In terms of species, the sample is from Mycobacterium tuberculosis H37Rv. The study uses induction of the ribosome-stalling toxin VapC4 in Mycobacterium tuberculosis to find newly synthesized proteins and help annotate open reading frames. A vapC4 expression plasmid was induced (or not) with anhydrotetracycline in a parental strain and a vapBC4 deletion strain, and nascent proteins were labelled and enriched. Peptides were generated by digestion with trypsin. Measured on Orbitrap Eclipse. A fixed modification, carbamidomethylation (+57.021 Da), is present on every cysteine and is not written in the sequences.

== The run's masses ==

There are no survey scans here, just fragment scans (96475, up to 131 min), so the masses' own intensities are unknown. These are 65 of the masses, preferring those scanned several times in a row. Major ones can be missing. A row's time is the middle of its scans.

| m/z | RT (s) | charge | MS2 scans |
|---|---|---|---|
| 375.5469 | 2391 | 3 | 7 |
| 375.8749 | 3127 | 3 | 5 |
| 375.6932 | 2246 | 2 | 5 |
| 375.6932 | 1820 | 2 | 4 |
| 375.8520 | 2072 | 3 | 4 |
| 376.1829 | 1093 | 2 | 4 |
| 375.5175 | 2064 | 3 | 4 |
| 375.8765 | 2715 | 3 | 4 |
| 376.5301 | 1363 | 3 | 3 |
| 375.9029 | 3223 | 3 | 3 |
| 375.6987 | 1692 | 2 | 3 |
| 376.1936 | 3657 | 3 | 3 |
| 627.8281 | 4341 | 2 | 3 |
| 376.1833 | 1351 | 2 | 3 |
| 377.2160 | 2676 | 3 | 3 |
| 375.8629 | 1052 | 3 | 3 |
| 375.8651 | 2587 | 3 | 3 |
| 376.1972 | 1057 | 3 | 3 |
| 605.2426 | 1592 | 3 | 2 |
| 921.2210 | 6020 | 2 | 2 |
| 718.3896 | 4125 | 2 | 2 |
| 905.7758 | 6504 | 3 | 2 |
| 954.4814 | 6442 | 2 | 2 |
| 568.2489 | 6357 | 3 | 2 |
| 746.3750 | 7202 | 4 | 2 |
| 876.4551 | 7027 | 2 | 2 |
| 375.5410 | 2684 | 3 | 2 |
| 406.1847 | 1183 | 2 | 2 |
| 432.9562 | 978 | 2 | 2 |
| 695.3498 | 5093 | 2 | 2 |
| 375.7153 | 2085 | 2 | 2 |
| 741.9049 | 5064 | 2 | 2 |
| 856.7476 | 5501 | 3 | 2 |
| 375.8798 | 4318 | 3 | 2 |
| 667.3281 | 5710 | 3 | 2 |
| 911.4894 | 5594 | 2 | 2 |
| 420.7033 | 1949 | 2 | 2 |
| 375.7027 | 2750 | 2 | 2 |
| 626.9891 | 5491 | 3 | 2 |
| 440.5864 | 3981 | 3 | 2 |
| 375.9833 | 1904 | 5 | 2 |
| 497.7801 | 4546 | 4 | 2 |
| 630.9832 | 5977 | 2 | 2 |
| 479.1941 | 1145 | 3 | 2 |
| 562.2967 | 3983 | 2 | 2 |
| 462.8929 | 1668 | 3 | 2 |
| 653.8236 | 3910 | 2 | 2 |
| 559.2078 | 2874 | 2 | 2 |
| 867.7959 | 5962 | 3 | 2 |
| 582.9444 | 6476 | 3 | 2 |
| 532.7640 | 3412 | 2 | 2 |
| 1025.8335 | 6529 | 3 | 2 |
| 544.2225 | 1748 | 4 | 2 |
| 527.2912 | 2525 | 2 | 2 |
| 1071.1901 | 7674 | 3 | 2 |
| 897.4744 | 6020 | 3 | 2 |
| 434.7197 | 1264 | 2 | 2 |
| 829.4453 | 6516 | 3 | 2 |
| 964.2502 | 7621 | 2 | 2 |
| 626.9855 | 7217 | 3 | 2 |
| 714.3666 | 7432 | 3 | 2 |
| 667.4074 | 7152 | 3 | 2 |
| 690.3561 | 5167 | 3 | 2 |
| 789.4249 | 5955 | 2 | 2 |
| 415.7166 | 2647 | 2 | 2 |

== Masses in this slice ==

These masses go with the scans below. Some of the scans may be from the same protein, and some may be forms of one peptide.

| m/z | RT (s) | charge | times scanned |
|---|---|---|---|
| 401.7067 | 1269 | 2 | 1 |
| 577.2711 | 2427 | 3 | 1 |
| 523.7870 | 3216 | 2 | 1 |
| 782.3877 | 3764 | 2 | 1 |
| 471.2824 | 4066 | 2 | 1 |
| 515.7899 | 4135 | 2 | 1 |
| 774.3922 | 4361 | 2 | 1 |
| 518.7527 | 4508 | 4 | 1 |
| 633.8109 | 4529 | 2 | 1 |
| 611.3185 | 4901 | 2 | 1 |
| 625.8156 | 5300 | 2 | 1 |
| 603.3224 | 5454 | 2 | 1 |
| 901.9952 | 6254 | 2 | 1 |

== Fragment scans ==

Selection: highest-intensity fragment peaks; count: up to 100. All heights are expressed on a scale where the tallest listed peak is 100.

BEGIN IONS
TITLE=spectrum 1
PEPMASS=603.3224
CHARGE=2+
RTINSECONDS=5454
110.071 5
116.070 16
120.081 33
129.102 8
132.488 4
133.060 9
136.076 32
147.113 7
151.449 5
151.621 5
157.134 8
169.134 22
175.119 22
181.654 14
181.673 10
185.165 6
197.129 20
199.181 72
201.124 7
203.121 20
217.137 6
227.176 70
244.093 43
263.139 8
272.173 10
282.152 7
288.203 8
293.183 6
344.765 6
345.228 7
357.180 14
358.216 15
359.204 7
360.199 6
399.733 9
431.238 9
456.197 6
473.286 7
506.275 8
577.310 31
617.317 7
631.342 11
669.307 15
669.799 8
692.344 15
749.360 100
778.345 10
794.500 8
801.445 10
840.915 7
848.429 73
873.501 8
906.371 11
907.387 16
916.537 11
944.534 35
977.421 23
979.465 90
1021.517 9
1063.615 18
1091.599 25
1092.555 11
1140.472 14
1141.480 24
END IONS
Top candidate: LLMVGDAFSPR
Probability: 99%
Source protein: Probable oxidoreductase (Rv1050, O53398)
What each peak is: y1+ (175.119), y2+ (272.173), y3+ (359.204), y4+ (506.275), y5+ (577.310), y6+ (692.344), y7+ (749.360), y8+ (848.429), y9+ (979.465), y10+ (1092.555), b2+ (227.176), b3+ (358.216), a2+ (199.181), internal GDA (244.093), imm. F (120.081)

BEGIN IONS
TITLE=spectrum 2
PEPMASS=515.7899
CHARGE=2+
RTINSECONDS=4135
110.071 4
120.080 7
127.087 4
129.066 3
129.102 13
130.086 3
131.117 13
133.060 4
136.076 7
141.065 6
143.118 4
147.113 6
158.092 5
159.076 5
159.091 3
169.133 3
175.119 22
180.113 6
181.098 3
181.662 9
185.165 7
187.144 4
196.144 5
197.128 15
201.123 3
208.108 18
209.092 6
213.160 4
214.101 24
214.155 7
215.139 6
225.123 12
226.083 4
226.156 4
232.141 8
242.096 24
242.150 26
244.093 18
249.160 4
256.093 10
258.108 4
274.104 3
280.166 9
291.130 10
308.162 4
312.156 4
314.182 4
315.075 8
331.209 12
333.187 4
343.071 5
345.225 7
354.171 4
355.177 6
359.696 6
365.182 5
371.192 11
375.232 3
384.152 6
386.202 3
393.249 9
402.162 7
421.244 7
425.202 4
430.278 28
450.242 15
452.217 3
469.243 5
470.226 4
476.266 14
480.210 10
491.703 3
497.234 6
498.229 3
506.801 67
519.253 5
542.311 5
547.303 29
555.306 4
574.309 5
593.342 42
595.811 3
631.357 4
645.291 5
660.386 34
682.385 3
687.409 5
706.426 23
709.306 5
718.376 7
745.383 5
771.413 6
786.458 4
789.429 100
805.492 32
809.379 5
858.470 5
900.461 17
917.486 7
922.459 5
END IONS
Top candidate: LQEIAMGIR
Probability: 99%
Source protein: Cytochrome bc1 complex Rieske iron-sulfur subunit (qcrA, P9WH23)
What each peak is: y1+ (175.119), y3+ (345.225), y4+ (476.266), y5+ (547.303), y6+ (660.386), y7+ (789.429), y8+ (917.486), b2+ (242.150), b3+ (371.192), y1-NH3+ (158.092), y7-H2O+ (771.413), y8-NH3+ (900.461), y8-H2O++ (450.242), b2-NH3+ (225.123), a2+ (214.155)
Further peaks fit a co-eluting peptide: QPVLYVVGR (2+), giving y2+ (232.141), y3+ (331.209), y4+ (430.278), y5+ (593.342), y6+ (706.426), y7+ (805.492)

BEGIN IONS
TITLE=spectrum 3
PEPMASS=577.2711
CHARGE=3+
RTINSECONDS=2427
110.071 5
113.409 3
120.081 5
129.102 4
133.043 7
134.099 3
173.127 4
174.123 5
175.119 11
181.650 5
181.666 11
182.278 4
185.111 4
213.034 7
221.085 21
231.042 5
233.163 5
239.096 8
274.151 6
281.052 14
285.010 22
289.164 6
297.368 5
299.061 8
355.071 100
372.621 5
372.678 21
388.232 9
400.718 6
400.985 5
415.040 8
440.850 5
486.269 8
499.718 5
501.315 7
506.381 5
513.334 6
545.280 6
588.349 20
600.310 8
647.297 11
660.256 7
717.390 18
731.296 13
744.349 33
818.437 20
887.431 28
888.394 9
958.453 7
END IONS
Top candidate: SRADDDAVGVPPTCGGR
Probability: 90%
Source protein: Cytochrome bc1 complex Rieske iron-sulfur subunit (qcrA, P9WH23)
What each peak is: y1+ (175.119), y3+ (289.164), y6+ (647.297), y7+ (744.349), y7++ (372.678), b6+ (660.256), b7+ (731.296), imm. C(cam) (133.043)

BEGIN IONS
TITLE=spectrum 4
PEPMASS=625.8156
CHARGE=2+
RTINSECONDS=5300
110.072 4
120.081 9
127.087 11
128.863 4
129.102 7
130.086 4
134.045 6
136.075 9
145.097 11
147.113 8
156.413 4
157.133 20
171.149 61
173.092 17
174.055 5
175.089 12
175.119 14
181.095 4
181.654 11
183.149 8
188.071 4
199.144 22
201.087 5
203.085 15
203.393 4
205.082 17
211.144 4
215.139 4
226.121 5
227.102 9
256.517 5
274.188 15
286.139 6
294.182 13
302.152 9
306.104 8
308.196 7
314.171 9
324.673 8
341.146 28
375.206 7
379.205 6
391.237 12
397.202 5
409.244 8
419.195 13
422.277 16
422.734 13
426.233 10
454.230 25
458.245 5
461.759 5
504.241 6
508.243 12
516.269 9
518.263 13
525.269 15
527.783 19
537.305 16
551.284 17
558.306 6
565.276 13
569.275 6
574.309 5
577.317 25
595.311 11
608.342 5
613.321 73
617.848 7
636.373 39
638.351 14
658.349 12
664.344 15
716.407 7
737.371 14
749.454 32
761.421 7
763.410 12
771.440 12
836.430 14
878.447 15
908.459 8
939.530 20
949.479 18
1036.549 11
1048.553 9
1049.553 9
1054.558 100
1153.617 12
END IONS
Top candidate: AMVADVVGEFGR
Probability: 90%
Source protein: Probable oxidoreductase (Rv1050, O53398)
What each peak is: y1+ (175.119), y3+ (379.205), y4+ (508.243), y5+ (565.276), y6+ (664.344), y7+ (763.410), y8+ (878.447), y9+ (949.479), y10+ (1048.553), b2+ (203.085), b3+ (302.152), y10-NH3++ (516.269), b6-H2O+ (569.275), a2+ (175.089), imm. F (120.081), y10+ 13C (1049.553)

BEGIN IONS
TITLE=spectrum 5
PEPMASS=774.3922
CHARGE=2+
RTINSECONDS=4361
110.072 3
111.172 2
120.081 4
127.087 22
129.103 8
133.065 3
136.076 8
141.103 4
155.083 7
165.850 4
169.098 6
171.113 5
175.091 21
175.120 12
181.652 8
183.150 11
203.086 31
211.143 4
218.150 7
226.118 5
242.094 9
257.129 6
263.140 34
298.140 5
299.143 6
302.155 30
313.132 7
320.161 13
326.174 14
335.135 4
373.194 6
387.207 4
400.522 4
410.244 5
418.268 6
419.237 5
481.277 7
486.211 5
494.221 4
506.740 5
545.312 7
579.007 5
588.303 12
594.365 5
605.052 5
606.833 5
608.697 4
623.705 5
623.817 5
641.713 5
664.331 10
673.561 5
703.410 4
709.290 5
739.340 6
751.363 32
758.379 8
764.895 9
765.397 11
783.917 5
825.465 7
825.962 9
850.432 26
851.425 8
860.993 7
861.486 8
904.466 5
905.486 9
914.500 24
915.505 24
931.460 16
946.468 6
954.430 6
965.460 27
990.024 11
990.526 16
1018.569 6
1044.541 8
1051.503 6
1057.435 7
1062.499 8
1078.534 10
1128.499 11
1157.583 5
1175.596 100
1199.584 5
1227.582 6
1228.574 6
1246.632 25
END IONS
Top candidate: AMVAPLDVSSSESVR
Probability: 99%
Source protein: Probable oxidoreductase (Rv1050, O53398)
What each peak is: y1+ (175.120), y6+ (664.331), y7+ (751.363), y8+ (850.432), y9+ (965.460), y10+ (1078.534), y11+ (1175.596), y11++ (588.303), y12+ (1246.632), y12++ (623.817), b2+ (203.086), b3+ (302.155), b4+ (373.194), y11-H2O+ (1157.583), a2+ (175.091), internal PLD (326.174)

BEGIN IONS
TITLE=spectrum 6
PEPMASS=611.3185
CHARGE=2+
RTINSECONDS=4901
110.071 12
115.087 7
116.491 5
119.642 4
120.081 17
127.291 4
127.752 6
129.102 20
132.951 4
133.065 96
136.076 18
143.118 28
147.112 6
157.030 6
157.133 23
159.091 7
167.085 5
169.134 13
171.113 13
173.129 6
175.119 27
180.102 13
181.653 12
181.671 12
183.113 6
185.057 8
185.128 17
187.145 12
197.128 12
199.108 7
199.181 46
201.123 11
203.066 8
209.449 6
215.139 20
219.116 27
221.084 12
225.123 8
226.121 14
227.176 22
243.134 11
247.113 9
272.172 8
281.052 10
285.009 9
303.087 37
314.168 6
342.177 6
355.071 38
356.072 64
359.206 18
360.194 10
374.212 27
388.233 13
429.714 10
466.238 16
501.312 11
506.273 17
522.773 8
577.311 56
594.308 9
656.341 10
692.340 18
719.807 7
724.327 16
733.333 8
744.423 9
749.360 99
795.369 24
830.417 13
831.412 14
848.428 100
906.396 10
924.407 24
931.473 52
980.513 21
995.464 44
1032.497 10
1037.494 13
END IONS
Compared with scan 1, this peptide measures about 15.99 Da heavier. Shared peaks include scan 1's y1+, y2+, y3+, y4+, y5+, y6+, y7+ and y8+. Moved by the same mass: that scan's b3+ to 374.212, y9+ to 995.464.
Top candidate: LLM[+15.9949]VGDAFSPR
Probability: 99%
Source protein: Probable oxidoreductase (Rv1050, O53398)
What each peak is: y1+ (175.119), y2+ (272.172), y3+ (359.206), y4+ (506.273), y5+ (577.311), y6+ (692.340), y7+ (749.360), y8+ (848.428), y9+ (995.464), b2+ (227.176), b3+ (374.212), y3-NH3+ (342.177), y8-H2O+ (830.417), a2+ (199.181), internal LM[+15.9949]V (360.194), imm. F (120.081)
Further peaks fit a co-eluting peptide: ALLEAFDESAR (2+), giving b2+ (185.128), y6+ (724.327), y7+ (795.369), y8+ (924.407), y9+ (1037.494)

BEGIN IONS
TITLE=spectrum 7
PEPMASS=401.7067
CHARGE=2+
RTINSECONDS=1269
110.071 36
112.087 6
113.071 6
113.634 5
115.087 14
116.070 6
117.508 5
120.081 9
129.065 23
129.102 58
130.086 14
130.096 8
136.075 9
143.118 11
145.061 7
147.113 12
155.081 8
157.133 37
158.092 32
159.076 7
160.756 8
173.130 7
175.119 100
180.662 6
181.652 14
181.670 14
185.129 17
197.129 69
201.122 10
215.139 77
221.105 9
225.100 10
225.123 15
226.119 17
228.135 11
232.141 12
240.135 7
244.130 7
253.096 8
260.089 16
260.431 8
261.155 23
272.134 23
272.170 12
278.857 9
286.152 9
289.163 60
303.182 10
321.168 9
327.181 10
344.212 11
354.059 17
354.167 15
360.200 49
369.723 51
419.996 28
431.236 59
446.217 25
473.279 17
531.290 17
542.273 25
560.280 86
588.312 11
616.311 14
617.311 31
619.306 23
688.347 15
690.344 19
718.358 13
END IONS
Top candidate: EIEAAGGR
Probability: 99%
Source protein: Probable oxidoreductase (Rv1050, O53398)
What each peak is: y1+ (175.119), y2+ (232.141), y3+ (289.163), y4+ (360.200), y5+ (431.236), y6+ (560.280), y1-NH3+ (158.092), y3-NH3+ (272.134), y6-H2O+ (542.273), b2-H2O+ (225.123), b3-H2O+ (354.167), a2+ (215.139), imm. R-NH3 (112.087)

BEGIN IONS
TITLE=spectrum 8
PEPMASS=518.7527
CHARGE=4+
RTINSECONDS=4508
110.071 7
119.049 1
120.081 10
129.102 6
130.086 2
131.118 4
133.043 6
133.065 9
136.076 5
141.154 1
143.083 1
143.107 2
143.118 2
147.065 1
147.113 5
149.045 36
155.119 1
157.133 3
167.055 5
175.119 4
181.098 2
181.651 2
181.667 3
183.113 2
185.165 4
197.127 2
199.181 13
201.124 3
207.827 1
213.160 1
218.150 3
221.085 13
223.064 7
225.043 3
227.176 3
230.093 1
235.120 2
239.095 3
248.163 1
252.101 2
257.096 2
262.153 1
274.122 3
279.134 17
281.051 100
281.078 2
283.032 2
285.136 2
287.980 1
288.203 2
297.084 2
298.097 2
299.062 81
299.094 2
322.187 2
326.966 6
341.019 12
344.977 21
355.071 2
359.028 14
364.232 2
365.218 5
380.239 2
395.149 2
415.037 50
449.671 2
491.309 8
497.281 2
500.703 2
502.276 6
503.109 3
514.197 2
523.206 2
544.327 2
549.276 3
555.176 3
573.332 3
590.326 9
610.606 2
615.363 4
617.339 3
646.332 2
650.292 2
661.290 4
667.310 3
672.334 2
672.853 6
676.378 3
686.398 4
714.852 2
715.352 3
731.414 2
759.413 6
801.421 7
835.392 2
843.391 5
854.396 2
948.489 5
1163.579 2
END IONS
Top candidate: ILCPCHQSQFDALHFAK
Probability: 90%
Source protein: Cytochrome bc1 complex Rieske iron-sulfur subunit (qcrA, P9WH23)
What each peak is: y1+ (147.113), y2+ (218.150), y3+ (365.218), y3++ (183.113), y4+ (502.276), y5+ (615.363), y6+ (686.398), y7+ (801.421), y8+ (948.489), y10+ (1163.579), y11++ (646.332), y12++ (714.852), y14++ (843.391), b2+ (227.176), b14++ (854.396), y1-H2O+ (129.102), y1-NH3+ (130.086), y2-NH3+ (201.124), a2+ (199.181), imm. H (110.071), imm. F (120.081), imm. C(cam) (133.043), y12++ 13C (715.352)

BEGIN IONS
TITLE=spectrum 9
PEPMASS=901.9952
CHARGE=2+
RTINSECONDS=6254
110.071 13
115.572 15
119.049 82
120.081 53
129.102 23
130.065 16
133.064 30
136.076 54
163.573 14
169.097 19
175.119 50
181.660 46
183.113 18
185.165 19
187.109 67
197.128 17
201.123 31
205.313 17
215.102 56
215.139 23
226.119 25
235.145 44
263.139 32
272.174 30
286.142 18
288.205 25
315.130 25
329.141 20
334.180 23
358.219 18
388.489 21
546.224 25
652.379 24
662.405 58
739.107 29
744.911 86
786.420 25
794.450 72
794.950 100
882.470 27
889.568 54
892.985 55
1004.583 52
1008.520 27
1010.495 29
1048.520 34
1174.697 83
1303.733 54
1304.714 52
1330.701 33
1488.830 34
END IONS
Top candidate: no reliable match

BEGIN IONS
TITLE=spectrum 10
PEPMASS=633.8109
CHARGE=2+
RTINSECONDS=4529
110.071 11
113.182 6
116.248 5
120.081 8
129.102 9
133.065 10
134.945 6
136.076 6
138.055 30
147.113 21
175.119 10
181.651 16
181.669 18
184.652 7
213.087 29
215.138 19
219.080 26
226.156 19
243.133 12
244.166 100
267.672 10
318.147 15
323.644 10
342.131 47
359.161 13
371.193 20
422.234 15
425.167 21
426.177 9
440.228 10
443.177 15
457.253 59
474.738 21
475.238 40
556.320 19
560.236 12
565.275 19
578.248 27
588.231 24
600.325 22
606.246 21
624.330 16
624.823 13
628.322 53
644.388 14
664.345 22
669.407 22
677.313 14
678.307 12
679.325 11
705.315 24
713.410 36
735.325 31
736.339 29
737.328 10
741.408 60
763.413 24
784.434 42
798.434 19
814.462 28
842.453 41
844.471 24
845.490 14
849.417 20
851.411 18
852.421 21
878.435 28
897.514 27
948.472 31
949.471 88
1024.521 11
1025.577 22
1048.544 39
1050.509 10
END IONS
Relative to scan 4, this peptide measures about 15.99 Da heavier. Recurring here: scan 4's y1+, y5+, y6+, y7+, y8+, y9+ and y10+. Shifted by that mass: that scan's b2+ to 219.080, b3+ to 318.147.
Top candidate: AM[+15.9949]VADVVGEFGR
Probability: 99%
Source protein: Probable oxidoreductase (Rv1050, O53398)
What each peak is: y1+ (175.119), y5+ (565.275), y6+ (664.345), y7+ (763.413), y8+ (878.435), y9+ (949.471), y9++ (475.238), y10+ (1048.544), b2+ (219.080), b3+ (318.147), imm. F (120.081)
Further peaks fit a co-eluting peptide: LEQLDLVPANR (2+), giving b2+ (243.133), b3+ (371.193), y4+ (457.253), y5+ (556.320), y6+ (669.407), y7+ (784.434), y8+ (897.514), y9+ (1025.577)

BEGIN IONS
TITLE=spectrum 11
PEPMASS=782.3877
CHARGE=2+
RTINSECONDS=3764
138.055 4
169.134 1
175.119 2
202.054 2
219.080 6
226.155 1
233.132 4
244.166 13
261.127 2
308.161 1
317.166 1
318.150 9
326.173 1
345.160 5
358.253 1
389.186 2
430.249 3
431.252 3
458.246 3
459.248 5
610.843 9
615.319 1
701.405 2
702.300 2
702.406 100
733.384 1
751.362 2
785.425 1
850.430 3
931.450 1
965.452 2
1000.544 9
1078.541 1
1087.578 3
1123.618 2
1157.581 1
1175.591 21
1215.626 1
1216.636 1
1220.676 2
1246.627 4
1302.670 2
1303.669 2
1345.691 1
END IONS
Compared with scan 5, this peptide measures about 15.99 Da heavier. Shared peaks include that scan's y1+, y7+, y8+, y9+, y10+, y11+ and y12+. Moved by the same mass: that scan's b2+ to 219.080, b3+ to 318.150, b4+ to 389.186.
Top candidate: AM[+15.9949]VAPLDVSSSESVR
Probability: 99%
Source protein: Probable oxidoreductase (Rv1050, O53398)
What each peak is: y1+ (175.119), y7+ (751.362), y8+ (850.430), y9+ (965.452), y10+ (1078.541), y11+ (1175.591), y12+ (1246.627), y13+ (1345.691), b2+ (219.080), b3+ (318.150), b4+ (389.186), y11-H2O+ (1157.581), internal PLD (326.173)
Further peaks fit a co-eluting peptide: M[+15.9949]LSQSPGLSSAELAR (2+), giving b2+ (261.127), y7+ (733.384), y10+ (1000.544), y11+ (1087.578), y13+ (1302.670)

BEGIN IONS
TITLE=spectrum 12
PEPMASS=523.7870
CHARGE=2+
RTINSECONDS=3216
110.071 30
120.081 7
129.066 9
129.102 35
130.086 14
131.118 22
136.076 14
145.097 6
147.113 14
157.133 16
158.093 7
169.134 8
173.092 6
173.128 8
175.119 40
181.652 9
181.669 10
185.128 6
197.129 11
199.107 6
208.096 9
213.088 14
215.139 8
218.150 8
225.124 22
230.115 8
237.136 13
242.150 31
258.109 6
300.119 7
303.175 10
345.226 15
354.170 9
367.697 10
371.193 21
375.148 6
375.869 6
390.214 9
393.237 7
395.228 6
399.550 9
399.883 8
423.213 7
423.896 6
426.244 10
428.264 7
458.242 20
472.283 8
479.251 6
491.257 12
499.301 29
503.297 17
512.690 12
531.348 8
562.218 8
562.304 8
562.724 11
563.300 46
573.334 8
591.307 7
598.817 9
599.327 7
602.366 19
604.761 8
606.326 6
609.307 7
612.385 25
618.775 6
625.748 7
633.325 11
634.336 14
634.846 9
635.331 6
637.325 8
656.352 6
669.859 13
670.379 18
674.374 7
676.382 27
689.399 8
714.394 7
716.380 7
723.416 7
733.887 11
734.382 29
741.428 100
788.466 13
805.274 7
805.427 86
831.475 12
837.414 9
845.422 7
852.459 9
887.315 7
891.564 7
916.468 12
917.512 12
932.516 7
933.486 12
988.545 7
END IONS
Compared with scan 2, the neutral mass is about 15.99 Da heavier. The peaks in common include that scan's b2+, b3+, y1+ and y3+. Moved by the same mass: that scan's y5+ to 563.300, y6+ to 676.382, y7+ to 805.427, y8+ to 933.486.
Top candidate: LQEIAM[+15.9949]GIR
Probability: 99%
Source protein: Cytochrome bc1 complex Rieske iron-sulfur subunit (qcrA, P9WH23)
What each peak is: y1+ (175.119), y3+ (345.226), y5+ (563.300), y6+ (676.382), y7+ (805.427), y8+ (933.486), b2+ (242.150), b3+ (371.193), y1-NH3+ (158.093), y4-CH4SO+ (428.264), y5-CH4SO+ (499.301), y6-CH4SO+ (612.385), y7-CH4SO+ (741.428), y8-H2O++ (458.242), b2-NH3+ (225.124), b3-NH3+ (354.170)
Further peaks fit a co-eluting peptide: LTTQVSLAGR (2+), giving b2+ (215.139), y5+ (503.297), y6+ (602.366), y8+ (831.475), y9+ (932.516)

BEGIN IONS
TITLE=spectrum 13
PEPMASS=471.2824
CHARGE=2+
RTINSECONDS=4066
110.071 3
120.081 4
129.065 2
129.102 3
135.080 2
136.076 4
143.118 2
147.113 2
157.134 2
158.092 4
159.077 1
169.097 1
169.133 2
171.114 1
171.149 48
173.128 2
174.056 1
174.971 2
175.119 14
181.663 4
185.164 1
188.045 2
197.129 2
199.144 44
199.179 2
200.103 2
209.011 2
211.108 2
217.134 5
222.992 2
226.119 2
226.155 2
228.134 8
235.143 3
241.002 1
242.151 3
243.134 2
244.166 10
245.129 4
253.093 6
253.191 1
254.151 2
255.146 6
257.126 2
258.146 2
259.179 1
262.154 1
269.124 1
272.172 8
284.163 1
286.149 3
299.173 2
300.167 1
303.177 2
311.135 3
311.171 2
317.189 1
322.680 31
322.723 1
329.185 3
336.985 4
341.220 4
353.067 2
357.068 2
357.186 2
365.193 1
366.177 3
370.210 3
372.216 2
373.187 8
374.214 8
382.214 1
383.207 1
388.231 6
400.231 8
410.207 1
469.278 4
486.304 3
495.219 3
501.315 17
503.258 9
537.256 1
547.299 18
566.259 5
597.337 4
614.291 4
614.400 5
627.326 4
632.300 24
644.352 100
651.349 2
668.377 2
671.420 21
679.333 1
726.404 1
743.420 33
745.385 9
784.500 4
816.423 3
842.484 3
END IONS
Top candidate: VVVPFQPR
Probability: 99%
Source protein: Probable oxidoreductase (Rv1050, O53398)
What each peak is: y1+ (175.119), y2+ (272.172), y3+ (400.231), y4+ (547.299), y5+ (644.352), y5++ (322.680), y6+ (743.420), y6++ (372.216), y7+ (842.484), b2+ (199.144), y1-NH3+ (158.092), y2-NH3+ (255.146), y3-NH3+ (383.207), y5-NH3+ (627.326), a2+ (171.149), internal VP-CO (169.133), internal VP (197.129), internal PF-CO (217.134), internal QP (226.119), internal PF (245.129), internal PFQ (373.187), imm. F (120.081)
Further peaks fit a co-eluting peptide: VQIQQAIEEAQR (3+), giving b2+ (228.134), y2+ (303.177), b3+ (341.220), y3+ (374.214), b4+ (469.278), y4+ (503.258), b5+ (597.337), y5+ (632.300), b6+ (668.377), y6+ (745.385), y7+ (816.423)

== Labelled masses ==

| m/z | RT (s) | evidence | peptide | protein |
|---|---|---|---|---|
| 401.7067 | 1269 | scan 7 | EIEAAGGR | Probable oxidoreductase (O53398) |
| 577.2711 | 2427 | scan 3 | SRADDDAVGVPPTCGGR | qcrA |
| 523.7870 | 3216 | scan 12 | LQEIAM[+15.9949]GIR | qcrA |
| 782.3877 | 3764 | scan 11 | AM[+15.9949]VAPLDVSSSESVR | Probable oxidoreductase (O53398) |
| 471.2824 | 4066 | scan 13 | VVVPFQPR | Probable oxidoreductase (O53398) |
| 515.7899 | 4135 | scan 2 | LQEIAMGIR | qcrA |
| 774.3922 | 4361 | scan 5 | AMVAPLDVSSSESVR | Probable oxidoreductase (O53398) |
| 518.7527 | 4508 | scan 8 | ILCPCHQSQFDALHFAK | qcrA |
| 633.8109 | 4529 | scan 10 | AM[+15.9949]VADVVGEFGR | Probable oxidoreductase (O53398) |
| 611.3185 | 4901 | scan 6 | LLM[+15.9949]VGDAFSPR | Probable oxidoreductase (O53398) |
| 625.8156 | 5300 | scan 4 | AMVADVVGEFGR | Probable oxidoreductase (O53398) |
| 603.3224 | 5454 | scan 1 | LLMVGDAFSPR | Probable oxidoreductase (O53398) |
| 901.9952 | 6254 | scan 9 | no label | - |

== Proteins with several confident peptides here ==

- Scans 1, 4, 5, 6, 7, 10, 11 and 13: 5 peptides of Probable oxidoreductase (Rv1050, O53398). These scans cover residues 51-85 and 234-252 of its 301 residues.
- Scans 2, 3, 8 and 12: 3 peptides of Cytochrome bc1 complex Rieske iron-sulfur subunit (qcrA, P9WH23). These scans cover residues 2-18, 308-316 and 370-386 of its 429 residues.